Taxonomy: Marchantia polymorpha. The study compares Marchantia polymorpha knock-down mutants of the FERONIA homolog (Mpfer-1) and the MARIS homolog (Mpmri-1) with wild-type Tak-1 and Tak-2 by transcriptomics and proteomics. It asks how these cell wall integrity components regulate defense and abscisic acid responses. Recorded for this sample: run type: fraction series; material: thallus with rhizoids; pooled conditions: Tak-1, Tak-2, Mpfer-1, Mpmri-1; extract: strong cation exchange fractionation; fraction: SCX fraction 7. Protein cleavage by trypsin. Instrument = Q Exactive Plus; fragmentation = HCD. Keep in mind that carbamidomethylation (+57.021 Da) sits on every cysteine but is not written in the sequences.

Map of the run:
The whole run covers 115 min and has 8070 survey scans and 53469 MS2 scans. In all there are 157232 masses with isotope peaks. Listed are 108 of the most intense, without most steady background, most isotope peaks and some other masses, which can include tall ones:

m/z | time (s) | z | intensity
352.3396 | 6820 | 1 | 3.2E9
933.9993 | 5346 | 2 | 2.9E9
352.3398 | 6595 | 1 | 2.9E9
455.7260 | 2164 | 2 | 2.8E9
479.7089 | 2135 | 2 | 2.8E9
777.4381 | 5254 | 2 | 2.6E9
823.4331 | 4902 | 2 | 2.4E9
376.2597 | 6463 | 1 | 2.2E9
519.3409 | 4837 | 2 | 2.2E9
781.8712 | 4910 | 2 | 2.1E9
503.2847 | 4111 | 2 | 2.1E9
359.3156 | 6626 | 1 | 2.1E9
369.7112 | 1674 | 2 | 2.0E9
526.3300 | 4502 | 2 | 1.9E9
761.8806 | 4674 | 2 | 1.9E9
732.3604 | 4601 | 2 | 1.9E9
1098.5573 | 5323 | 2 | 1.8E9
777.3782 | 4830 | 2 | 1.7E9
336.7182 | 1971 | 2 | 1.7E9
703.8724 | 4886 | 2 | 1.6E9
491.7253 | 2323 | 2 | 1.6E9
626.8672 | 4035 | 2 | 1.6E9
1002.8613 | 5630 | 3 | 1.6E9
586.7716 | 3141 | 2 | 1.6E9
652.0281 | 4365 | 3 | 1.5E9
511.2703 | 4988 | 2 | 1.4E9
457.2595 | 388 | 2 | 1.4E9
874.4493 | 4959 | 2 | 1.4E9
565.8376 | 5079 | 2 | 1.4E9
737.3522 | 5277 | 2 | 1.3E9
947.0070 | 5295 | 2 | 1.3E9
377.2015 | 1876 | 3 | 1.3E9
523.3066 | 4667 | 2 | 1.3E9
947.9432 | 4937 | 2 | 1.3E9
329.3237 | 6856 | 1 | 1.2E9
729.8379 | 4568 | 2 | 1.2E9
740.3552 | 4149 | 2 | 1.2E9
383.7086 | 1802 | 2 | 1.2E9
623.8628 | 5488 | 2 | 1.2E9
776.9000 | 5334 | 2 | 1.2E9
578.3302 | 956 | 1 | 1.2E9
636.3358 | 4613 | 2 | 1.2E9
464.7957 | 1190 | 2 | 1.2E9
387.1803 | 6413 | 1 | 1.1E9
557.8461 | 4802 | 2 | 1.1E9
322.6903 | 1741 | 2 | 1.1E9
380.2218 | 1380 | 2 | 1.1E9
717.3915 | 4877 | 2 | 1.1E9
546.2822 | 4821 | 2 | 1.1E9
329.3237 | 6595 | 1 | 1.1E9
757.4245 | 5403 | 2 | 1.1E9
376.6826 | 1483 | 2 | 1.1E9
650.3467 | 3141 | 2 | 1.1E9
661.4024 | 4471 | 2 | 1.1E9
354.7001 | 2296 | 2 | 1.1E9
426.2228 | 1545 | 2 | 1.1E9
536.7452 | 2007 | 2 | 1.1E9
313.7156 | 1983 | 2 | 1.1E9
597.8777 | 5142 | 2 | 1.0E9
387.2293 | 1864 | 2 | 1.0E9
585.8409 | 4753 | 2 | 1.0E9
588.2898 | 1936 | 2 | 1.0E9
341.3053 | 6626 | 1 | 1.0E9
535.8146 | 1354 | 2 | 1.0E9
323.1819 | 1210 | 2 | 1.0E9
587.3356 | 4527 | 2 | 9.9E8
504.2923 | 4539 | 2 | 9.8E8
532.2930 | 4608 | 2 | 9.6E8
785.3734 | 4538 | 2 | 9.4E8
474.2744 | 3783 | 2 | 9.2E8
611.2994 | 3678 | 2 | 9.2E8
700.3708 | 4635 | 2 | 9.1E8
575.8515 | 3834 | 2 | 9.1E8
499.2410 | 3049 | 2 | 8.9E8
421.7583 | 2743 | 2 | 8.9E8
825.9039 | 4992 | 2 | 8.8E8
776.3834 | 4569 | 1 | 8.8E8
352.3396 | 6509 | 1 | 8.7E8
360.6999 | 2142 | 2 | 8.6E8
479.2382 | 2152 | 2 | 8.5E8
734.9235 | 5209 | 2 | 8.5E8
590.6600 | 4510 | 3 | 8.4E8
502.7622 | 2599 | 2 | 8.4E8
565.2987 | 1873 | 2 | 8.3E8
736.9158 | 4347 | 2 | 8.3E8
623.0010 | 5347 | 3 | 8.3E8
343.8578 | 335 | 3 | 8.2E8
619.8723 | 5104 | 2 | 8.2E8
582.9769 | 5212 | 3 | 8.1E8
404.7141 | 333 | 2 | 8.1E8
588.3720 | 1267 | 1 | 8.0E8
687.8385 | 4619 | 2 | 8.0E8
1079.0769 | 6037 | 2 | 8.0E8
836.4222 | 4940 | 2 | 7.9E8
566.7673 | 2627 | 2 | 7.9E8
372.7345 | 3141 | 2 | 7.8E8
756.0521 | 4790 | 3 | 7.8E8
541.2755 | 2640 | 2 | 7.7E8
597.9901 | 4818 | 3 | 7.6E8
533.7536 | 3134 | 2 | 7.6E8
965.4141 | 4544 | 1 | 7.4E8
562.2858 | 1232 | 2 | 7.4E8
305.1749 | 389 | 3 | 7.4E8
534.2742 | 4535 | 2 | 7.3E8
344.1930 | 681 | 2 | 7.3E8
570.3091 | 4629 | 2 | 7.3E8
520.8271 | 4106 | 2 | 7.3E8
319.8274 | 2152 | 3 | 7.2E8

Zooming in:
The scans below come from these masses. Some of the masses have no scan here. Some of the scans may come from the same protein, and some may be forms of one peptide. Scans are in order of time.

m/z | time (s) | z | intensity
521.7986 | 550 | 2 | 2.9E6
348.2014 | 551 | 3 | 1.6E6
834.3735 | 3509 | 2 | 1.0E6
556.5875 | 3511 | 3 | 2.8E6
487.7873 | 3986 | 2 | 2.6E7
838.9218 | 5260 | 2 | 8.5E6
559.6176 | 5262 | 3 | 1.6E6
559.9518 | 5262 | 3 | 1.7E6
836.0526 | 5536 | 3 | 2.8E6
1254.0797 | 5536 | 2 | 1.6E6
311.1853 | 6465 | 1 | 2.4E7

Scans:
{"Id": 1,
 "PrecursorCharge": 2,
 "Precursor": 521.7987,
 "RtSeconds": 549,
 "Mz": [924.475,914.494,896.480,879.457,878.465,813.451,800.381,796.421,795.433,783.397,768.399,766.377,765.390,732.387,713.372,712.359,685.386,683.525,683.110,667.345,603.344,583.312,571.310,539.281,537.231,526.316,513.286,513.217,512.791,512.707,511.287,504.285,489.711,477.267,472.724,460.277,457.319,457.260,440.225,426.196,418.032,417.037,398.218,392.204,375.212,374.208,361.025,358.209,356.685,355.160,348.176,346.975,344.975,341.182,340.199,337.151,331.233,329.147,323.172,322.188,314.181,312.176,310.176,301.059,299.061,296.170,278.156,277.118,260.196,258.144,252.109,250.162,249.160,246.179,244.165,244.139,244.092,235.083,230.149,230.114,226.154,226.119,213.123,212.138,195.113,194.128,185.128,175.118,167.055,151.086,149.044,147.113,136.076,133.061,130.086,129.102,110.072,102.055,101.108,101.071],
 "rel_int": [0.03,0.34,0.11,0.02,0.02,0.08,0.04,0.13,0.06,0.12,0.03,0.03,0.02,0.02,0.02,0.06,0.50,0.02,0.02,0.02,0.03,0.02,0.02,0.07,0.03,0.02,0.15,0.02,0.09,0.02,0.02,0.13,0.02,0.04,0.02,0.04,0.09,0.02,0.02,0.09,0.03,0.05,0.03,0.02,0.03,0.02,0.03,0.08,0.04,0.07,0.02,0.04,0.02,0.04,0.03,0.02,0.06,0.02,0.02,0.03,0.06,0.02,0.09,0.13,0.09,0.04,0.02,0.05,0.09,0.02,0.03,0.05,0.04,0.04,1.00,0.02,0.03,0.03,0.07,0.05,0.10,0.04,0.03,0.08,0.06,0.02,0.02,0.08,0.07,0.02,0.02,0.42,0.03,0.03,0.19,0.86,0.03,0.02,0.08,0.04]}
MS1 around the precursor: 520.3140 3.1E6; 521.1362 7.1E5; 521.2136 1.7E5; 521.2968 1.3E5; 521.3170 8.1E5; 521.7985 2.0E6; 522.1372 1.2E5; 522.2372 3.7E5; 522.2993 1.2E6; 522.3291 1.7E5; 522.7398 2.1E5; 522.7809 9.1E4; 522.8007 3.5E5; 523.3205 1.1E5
Ions assigned:
y1: 147.11
y2: 260.20
y3: 331.23
y4: 460.28
y6: 685.39
y7: 813.45
y8: 914.49
b2: 230.15
b3: 358.21
b5: 583.31
b6: 712.36
b6²⁺: 356.69
b7: 783.40
b7²⁺: 392.20
b8: 896.48
y1-H2O: 129.10
y1-NH3: 130.09
y5-NH3: 571.31
y7-H2O: 795.43
y7-NH3: 796.42
y7-H2O²⁺: 398.22
b2-H2O: 212.14
b2-NH3: 213.12
b3-H2O: 340.20
b3-NH3: 341.18
b7-H2O: 765.39
b7-NH3: 766.38
b8-H2O: 878.47
b8-NH3: 879.46
a1: 101.11
prec-H2O²⁺: 512.79
prec-NH3²⁺: 513.29
int AI: 185.13
int QP: 226.12
int TQ: 230.11
int QEA: 329.15
int PQE-H2O: 337.15
int PQE: 355.16
int PQEA: 426.20
int PQEAI: 539.28
immonium Q: 101.07
immonium E: 102.06
Plausible peptides: {"KTQPQEAIK": "secure, 99%"}
Source protein: Uncharacterized protein (Mp_3g14330, A0AAF6B0P7)

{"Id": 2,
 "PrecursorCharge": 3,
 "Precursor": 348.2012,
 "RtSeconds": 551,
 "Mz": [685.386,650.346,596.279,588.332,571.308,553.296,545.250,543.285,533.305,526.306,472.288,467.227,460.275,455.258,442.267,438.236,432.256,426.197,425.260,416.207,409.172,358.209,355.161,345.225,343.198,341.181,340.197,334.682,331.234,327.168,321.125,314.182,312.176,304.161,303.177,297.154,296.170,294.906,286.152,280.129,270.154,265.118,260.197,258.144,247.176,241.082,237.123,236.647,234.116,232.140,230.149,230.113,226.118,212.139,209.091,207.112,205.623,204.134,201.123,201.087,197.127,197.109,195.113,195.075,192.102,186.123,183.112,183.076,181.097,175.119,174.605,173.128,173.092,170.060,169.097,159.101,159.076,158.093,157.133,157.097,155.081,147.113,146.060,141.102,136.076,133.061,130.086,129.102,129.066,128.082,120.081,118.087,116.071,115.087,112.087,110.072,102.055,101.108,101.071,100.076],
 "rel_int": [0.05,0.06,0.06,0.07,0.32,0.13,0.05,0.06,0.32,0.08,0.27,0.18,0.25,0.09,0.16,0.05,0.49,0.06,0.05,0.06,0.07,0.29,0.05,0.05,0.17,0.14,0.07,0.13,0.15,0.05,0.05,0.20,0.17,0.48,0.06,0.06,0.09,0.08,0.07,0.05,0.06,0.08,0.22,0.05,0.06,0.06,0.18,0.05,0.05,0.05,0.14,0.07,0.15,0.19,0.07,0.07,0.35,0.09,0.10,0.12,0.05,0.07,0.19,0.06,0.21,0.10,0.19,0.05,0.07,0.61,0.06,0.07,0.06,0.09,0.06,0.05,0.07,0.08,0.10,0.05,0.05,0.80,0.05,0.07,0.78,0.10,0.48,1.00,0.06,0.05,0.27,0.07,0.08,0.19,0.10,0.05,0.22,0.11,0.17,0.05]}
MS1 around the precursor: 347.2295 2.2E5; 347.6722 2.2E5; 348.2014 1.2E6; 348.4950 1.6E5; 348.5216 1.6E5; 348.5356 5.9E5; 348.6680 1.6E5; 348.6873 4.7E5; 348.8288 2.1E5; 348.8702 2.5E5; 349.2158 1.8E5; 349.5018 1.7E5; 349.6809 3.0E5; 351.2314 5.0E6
The same neutral mass as scan 1, in a different charge state and at about the same time. Recurring here: that scan's b2, b3, y1, y2, y3, y4 and y6.
Ions assigned:
y1: 147.11
y2: 260.20
y3: 331.23
y4: 460.28
y5: 588.33
y6: 685.39
y6²⁺: 343.20
b2: 230.15
b3: 358.21
b4: 455.26
y1-H2O: 129.10
y1-NH3: 130.09
y4-H2O: 442.27
y5-NH3: 571.31
y6-NH3²⁺: 334.68
b2-H2O: 212.14
b3-H2O: 340.20
b3-NH3: 341.18
b4-NH3: 438.24
a1: 101.11
int TQP: 327.17
int PQE: 355.16
int PQEA: 426.20
immonium Q: 101.07
immonium E: 102.06
Plausible peptides: {"KTQPQEAIK": "secure, 99%"}
Source protein: Uncharacterized protein (Mp_3g14330, A0AAF6B0P7)

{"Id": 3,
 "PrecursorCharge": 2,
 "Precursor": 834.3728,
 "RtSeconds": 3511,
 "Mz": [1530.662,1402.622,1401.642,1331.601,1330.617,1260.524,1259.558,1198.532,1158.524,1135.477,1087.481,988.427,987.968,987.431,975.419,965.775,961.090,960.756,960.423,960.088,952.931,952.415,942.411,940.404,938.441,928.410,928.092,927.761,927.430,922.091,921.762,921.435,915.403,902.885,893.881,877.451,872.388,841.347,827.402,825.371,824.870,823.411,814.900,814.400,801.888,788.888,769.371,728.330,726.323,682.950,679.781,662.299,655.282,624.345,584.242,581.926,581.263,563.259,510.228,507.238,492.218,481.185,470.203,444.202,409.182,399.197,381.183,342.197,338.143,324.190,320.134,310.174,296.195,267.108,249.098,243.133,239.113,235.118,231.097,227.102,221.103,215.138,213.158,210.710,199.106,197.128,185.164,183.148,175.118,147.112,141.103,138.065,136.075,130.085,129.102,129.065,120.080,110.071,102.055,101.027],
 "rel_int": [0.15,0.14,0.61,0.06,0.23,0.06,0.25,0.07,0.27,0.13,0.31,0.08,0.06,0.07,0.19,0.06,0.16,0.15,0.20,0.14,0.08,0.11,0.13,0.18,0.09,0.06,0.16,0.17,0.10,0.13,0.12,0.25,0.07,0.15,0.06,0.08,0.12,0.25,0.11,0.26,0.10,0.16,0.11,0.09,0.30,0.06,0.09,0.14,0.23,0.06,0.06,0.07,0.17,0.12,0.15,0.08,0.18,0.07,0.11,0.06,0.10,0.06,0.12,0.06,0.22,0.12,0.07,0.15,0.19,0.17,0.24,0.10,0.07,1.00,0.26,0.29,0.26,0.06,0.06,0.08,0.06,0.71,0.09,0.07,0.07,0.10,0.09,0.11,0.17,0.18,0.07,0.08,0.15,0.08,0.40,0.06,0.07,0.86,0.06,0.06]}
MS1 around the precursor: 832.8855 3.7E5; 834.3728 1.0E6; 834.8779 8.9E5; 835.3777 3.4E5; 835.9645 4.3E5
Ions assigned:
y1: 147.11
y2: 310.17
y3: 470.20
y4: 584.24
y5: 655.28
y6: 726.32
y7: 841.35
y8: 940.40
y9: 1087.48
y10: 1158.52
y11: 1259.56
y12: 1330.62
y13: 1401.64
y14: 1530.66
b2: 267.11
b3: 338.14
b4: 409.18
b5: 510.23
b6: 581.26
b7: 728.33
b8: 827.40
b9: 942.41
b10²⁺: 507.24
b12: 1198.53
b13²⁺: 679.78
y1-H2O: 129.10
y1-NH3: 130.09
b2-H2O: 249.10
b3-H2O: 320.13
b5-H2O: 492.22
b6-H2O: 563.26
a2: 239.11
a4: 381.18
prec-H2O²⁺: 825.37
immonium E: 102.06
immonium H: 110.07
immonium F: 120.08
immonium Y: 136.08
Plausible peptides: {"HEAATAFVDAANCYK": "probable, 90%"}
Source protein: Uncharacterized protein (Mp_3g14330, A0AAF6B0P7)

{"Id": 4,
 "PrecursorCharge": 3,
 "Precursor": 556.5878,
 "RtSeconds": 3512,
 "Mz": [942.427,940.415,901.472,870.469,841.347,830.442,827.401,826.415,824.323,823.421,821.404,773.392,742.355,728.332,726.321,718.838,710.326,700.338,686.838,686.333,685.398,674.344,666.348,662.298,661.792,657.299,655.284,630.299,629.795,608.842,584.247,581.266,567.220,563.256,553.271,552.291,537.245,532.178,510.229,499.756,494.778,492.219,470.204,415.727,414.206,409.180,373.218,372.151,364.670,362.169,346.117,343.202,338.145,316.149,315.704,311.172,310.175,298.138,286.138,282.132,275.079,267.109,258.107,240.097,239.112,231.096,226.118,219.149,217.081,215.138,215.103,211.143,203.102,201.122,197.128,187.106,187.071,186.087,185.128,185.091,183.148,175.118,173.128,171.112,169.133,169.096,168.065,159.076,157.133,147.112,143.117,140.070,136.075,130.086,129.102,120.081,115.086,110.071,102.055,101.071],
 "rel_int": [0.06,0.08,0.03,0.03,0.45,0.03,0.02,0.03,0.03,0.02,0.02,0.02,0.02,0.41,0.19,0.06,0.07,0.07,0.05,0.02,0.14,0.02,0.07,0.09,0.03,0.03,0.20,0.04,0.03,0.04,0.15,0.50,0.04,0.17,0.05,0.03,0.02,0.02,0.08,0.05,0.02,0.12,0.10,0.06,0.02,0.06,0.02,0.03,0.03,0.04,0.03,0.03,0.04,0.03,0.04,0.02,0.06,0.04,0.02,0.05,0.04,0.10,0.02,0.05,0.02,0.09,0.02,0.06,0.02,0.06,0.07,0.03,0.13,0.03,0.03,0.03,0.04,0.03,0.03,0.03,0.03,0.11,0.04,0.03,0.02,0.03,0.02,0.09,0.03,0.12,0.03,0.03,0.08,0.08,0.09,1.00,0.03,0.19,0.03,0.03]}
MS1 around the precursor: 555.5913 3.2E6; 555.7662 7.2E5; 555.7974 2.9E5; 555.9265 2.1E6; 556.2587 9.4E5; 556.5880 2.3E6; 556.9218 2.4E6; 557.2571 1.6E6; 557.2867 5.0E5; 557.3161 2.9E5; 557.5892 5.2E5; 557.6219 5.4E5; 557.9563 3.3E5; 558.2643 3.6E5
The same neutral mass as scan 3, at another charge and at about the same time. Shared peaks include scan 3's y1, y2, y3, y4, y5, y6, y7 and y8.
Ions assigned:
y1: 147.11
y2: 310.18
y3: 470.20
y4: 584.25
y5: 655.28
y6: 726.32
y7: 841.35
y8: 940.42
b2: 267.11
b3: 338.15
b4: 409.18
b5: 510.23
b6: 581.27
b7: 728.33
b7²⁺: 364.67
b8: 827.40
b8²⁺: 414.21
b9: 942.43
y1-H2O: 129.10
y1-NH3: 130.09
y4-NH3: 567.22
y7-NH3: 824.32
y12-NH3²⁺: 657.30
b5-H2O: 492.22
b6-H2O: 563.26
b6-H2O²⁺: 282.13
b7-H2O: 710.33
a2: 239.11
a6: 553.27
a7: 700.34
int DA-CO: 159.08
int AN: 186.09
int DA: 187.07
int VD-CO: 187.11
int VD: 215.10
int DAA: 258.11
int NC: 275.08
int VDA: 286.14
int ANC: 346.12
int FVD: 362.17
int DAAN: 372.15
immonium E: 102.06
immonium H: 110.07
immonium F: 120.08
immonium Y: 136.08
Plausible peptides: {"HEAATAFVDAANCYK": "secure, 99%"}
Source protein: Uncharacterized protein (Mp_3g14330, A0AAF6B0P7)

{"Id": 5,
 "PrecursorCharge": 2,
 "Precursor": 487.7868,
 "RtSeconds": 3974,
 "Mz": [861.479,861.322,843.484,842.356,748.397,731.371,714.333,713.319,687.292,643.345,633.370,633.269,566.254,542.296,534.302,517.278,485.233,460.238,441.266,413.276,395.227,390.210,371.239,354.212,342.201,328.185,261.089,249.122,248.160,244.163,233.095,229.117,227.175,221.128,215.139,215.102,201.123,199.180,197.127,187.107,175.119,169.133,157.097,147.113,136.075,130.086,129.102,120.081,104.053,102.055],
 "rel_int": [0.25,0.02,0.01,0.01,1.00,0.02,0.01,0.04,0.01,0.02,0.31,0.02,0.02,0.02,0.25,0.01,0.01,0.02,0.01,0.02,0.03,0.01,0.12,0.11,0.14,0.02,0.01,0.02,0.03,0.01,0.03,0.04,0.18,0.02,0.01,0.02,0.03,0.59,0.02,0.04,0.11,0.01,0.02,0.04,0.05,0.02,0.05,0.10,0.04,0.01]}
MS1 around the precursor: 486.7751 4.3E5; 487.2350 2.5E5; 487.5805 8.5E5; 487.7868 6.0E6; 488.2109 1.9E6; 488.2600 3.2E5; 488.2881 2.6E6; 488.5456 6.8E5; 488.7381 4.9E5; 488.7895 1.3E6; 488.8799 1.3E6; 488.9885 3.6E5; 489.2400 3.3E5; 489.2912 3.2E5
Ions assigned:
y1: 175.12
y3: 371.24
y4: 534.30
y5: 633.37
y6: 748.40
y7: 861.48
b2: 227.18
b3: 342.20
b4: 441.27
y3-NH3: 354.21
y4-NH3: 517.28
y6-NH3: 731.37
a2: 199.18
a4: 413.28
int PV-CO: 169.13
int DV-CO: 187.11
int PV: 197.13
int LD-CO: 201.12
int DV: 215.10
int LD: 229.12
int LDV: 328.19
immonium Y: 136.08
Plausible peptides: {"ILDVYPVR": "secure, 99%"}
Source protein: Rieske domain-containing protein (AXG93_285s1100, A0A176VST2)

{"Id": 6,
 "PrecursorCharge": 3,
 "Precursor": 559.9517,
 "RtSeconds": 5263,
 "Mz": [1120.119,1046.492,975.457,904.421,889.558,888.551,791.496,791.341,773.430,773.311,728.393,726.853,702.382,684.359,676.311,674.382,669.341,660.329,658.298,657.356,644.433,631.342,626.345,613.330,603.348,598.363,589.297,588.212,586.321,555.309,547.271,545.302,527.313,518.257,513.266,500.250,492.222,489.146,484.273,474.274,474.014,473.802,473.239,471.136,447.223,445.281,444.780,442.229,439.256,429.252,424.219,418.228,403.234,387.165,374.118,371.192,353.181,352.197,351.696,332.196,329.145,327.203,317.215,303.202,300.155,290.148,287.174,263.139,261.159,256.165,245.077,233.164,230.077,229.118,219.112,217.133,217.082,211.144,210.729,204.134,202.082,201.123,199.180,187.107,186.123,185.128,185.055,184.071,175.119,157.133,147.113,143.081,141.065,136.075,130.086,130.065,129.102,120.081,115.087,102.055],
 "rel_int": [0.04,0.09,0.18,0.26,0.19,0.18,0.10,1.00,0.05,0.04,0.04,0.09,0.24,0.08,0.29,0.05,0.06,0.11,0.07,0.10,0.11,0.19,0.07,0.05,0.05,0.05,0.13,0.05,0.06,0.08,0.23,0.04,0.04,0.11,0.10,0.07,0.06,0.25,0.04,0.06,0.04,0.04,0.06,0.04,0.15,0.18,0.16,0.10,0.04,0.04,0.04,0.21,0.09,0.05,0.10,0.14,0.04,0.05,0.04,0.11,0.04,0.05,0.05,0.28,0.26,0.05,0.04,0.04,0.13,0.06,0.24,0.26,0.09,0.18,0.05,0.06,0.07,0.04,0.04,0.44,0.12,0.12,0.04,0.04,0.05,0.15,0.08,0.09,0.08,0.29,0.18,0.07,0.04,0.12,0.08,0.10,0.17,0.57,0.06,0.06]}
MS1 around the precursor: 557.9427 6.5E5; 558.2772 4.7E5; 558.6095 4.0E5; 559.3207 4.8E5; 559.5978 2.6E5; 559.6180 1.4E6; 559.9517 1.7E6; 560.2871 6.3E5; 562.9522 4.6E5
Ions assigned:
y1: 147.11
y2: 204.13
y3: 303.20
y4: 418.23
y5: 547.27
y6: 676.31
y7: 791.34
y8: 904.42
y9: 975.46
y10: 1046.49
b2: 261.16
b3: 332.20
b4: 447.22
b6: 631.34
b7: 702.38
y1-H2O: 129.10
y1-NH3: 130.09
y2-H2O: 186.12
y2-NH3: 187.11
y6-H2O: 658.30
y7-H2O²⁺: 387.17
b6-H2O: 613.33
a2: 233.16
a6: 603.35
a7: 674.38
int AA-CO: 115.09
int AA: 143.08
int LA-CO: 157.13
int LA: 185.13
int DL-CO: 201.12
int DE-CO: 217.08
int DL: 229.12
int DE: 245.08
int LAA: 256.17
int LAD: 300.16
int LAAA: 327.20
int ADLA: 371.19
int DEE: 374.12
int DEED: 489.15
immonium E: 102.06
immonium F: 120.08
Plausible peptides: {"FLADLAAAIDEEDVGK with an M+1 precursor": "secure, 98%"}
Source protein: Uncharacterized protein (Mp_3g14330, A0AAF6B0P7)

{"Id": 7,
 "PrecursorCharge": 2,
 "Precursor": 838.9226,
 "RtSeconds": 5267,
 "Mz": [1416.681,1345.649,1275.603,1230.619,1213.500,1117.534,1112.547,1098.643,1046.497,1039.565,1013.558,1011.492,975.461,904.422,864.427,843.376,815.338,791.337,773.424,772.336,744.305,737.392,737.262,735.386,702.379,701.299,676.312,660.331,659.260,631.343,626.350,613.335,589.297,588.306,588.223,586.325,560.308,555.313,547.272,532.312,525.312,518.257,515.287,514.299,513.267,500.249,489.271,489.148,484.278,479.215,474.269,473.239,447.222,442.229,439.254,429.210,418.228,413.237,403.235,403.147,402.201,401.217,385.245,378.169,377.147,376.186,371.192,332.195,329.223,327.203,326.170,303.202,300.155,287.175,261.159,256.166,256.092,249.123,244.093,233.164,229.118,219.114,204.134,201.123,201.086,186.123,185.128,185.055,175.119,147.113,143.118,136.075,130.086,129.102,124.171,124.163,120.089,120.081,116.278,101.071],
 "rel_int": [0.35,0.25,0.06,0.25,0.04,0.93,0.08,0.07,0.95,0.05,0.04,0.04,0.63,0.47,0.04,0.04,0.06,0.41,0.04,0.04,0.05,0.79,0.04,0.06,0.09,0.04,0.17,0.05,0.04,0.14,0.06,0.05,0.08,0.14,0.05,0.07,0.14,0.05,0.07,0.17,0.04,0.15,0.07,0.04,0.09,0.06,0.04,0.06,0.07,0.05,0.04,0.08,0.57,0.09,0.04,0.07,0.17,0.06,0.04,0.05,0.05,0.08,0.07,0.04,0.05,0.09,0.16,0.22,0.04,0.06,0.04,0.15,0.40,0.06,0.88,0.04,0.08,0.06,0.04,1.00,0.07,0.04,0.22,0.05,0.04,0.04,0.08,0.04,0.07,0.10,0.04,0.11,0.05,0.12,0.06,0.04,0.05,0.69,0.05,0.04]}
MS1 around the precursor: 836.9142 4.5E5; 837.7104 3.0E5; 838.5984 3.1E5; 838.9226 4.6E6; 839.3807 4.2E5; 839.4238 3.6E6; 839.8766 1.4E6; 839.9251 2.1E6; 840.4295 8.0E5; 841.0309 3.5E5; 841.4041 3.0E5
Ions assigned:
y1: 147.11
y2: 204.13
y3: 303.20
y4: 418.23
y5: 547.27
y6: 676.31
y7: 791.34
y8: 904.42
y9: 975.46
y10: 1046.50
y11: 1117.53
y12: 1230.62
y13: 1345.65
y14: 1416.68
b2: 261.16
b3: 332.20
b4: 447.22
b5: 560.31
b6: 631.34
b7: 702.38
b8: 773.42
y1-H2O: 129.10
y1-NH3: 130.09
y2-H2O: 186.12
b4-H2O: 429.21
b6-H2O: 613.34
a2: 233.16
a5: 532.31
int LA: 185.13
int DL-CO: 201.12
int DL: 229.12
int LAA: 256.17
int LAD: 300.16
int LAAA: 327.20
int ADLA: 371.19
int LADL: 413.24
int DEED: 489.15
immonium F: 120.08
Plausible peptides: {"FLADLAAAIDEEDVGK": "secure, 99%"}
Source protein: Uncharacterized protein (Mp_3g14330, A0AAF6B0P7)
Likely co-fragmented peptide: DSAEYTFEFPTGWK (2+), giving b4 403.15, y7 864.43, y8 1011.49, y10 1275.60

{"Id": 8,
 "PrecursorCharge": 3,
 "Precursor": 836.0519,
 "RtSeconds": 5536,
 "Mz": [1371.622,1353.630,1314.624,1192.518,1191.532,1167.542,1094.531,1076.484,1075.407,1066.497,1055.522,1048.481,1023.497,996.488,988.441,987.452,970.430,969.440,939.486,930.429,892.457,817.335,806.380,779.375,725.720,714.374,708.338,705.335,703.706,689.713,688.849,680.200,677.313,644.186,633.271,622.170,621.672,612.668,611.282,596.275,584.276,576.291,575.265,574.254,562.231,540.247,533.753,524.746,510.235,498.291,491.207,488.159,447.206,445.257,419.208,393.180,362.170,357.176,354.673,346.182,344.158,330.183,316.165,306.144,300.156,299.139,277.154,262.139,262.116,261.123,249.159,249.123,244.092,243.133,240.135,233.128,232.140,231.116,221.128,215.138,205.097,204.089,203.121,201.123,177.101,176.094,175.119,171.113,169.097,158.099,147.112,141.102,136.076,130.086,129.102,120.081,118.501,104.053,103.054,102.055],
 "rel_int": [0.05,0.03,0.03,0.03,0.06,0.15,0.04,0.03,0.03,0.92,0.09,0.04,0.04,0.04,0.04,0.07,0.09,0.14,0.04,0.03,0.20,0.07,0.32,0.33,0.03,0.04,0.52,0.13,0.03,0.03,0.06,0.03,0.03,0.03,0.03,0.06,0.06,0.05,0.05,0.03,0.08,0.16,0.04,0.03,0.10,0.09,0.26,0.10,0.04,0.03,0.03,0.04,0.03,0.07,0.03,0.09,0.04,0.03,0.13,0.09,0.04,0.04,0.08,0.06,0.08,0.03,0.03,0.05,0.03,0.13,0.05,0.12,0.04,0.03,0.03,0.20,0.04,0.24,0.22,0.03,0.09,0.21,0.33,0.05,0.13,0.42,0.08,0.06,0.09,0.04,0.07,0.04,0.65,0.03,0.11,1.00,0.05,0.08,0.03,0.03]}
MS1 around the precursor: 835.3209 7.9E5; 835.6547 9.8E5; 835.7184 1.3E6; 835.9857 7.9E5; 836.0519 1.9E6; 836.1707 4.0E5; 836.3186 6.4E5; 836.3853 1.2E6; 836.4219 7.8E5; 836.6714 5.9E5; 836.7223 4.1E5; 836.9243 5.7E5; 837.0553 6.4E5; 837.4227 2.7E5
Ions assigned:
y1: 175.12
y2: 232.14
y3: 346.18
y5: 576.29
y6: 705.34
y7: 806.38
y8: 969.44
y9: 1066.50
y9²⁺: 533.75
y10: 1167.54
y10²⁺: 584.28
y11: 1314.62
y12: 1371.62
b2: 231.12
b3: 330.18
b5: 574.25
b7: 817.34
b8: 930.43
b9: 987.45
b11: 1191.53
y9-H2O: 1048.48
y9-H2O²⁺: 524.75
y10-H2O²⁺: 575.27
y12-H2O: 1353.63
y12-H2O²⁺: 677.31
a2: 203.12
int LG: 171.11
int GF-CO: 177.10
int GF: 205.10
int EL-CO: 215.14
int FT-CO: 221.13
int PY-CO: 233.13
int EL: 243.13
int EN: 244.09
int FT: 249.12
int PY: 261.12
int GFG: 262.12
int ELG: 300.16
int GFT: 306.14
int TPY-H2O: 344.16
int NEL: 357.18
int TPY: 362.17
int DENE: 488.16
immonium E: 102.06
immonium M: 104.05
immonium F: 120.08
immonium Y: 136.08
Plausible peptides: {"MVVDENELGFGFTPYTEMVNGR with an M+1 precursor": "secure, 99%"}
Source protein: Rieske domain-containing protein (AXG93_285s1100, A0A176VST2)

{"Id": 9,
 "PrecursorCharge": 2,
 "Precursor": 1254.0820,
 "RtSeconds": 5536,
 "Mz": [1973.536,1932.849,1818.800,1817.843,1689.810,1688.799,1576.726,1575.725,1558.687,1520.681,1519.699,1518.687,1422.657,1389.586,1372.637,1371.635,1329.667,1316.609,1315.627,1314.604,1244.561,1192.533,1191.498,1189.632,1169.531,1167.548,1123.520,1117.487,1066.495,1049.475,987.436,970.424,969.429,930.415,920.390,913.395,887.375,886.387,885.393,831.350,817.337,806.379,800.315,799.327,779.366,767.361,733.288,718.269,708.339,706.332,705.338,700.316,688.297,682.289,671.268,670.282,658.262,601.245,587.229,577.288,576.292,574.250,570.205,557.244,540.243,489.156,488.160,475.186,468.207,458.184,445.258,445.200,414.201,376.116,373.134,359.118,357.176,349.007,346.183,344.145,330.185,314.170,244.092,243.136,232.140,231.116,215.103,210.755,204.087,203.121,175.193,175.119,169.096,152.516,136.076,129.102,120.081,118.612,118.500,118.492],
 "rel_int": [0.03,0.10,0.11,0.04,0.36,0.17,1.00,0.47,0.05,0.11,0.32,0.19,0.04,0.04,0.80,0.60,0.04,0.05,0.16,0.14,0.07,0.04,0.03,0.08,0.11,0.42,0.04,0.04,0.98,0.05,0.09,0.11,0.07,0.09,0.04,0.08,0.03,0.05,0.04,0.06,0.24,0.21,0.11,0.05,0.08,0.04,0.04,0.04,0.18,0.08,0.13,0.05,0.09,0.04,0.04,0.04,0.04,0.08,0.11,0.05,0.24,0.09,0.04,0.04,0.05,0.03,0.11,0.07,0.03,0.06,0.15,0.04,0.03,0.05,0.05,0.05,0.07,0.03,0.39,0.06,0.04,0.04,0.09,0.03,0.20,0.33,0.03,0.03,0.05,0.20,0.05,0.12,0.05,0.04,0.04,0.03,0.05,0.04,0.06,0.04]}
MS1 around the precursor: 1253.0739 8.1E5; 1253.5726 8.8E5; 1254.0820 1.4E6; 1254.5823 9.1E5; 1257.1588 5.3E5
Ions assigned:
y1: 175.12
y2: 232.14
y3: 346.18
y4: 445.26
y5: 576.29
y6: 705.34
y7: 806.38
y8: 969.43
y9: 1066.50
y10: 1167.55
y11: 1314.60
y12: 1371.64
y13: 1518.69
y14: 1575.73
y15: 1688.80
y16: 1817.84
b2: 231.12
b3: 330.19
b5: 574.25
b6: 688.30
b7: 817.34
b8: 930.42
b9: 987.44
y9-NH3: 1049.48
y14-NH3: 1558.69
y14-H2O²⁺: 779.37
b6-H2O: 670.28
b6-NH3: 671.27
b7-H2O: 799.33
b7-NH3: 800.32
b8-NH3: 913.40
b9-NH3: 970.42
b10-NH3: 1117.49
b14-NH3: 1519.70
a2: 203.12
prec-NH3²⁺: 1244.56
int VD: 215.10
int EL: 243.14
int EN: 244.09
int VVD: 314.17
int VDE: 344.15
int NEL: 357.18
int DEN: 359.12
int ENE: 373.13
int VDEN: 458.18
int DENE: 488.16
immonium F: 120.08
immonium Y: 136.08
y12 13C: 1372.64
y14 13C: 1576.73
y15 13C: 1689.81
Plausible peptides: {"MVVDENELGFGFTPYTEMVNGR with an M+2 precursor": "secure, 99%"}
Source protein: Rieske domain-containing protein (AXG93_285s1100, A0A176VST2)

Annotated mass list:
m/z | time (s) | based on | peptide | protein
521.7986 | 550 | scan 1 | KTQPQEAIK | Uncharacterized protein (A0AAF6B0P7)
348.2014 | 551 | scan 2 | KTQPQEAIK | Uncharacterized protein (A0AAF6B0P7)
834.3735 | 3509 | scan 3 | HEAATAFVDAANCYK | Uncharacterized protein (A0AAF6B0P7)
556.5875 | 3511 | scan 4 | HEAATAFVDAANCYK | Uncharacterized protein (A0AAF6B0P7)
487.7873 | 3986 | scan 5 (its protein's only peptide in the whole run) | ILDVYPVR | Rieske domain-containing protein (A0A176VST2) (rests on one peptide)
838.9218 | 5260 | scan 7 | FLADLAAAIDEEDVGK | Uncharacterized protein (A0AAF6B0P7)
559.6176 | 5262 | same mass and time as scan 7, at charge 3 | FLADLAAAIDEEDVGK | Uncharacterized protein (A0AAF6B0P7)
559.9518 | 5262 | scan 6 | FLADLAAAIDEEDVGK with an M+1 precursor | Uncharacterized protein (A0AAF6B0P7)
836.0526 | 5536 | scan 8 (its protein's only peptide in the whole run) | MVVDENELGFGFTPYTEMVNGR with an M+1 precursor | Rieske domain-containing protein (A0A176VST2) (rests on one peptide)
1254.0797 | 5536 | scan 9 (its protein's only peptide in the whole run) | MVVDENELGFGFTPYTEMVNGR with an M+2 precursor | Rieske domain-containing protein (A0A176VST2) (rests on one peptide)
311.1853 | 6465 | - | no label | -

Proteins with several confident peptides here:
- Scans 1, 2, 3, 4, 6 and 7: 3 peptides of Uncharacterized protein (Mp_3g14330, A0AAF6B0P7). These scans cover residues 70-93 and 234-249 of its 289 residues.
- Scans 5, 8 and 9: 2 peptides of Rieske domain-containing protein (AXG93_285s1100, A0A176VST2). These scans cover residues 191-198 and 241-262 of its 413 residues.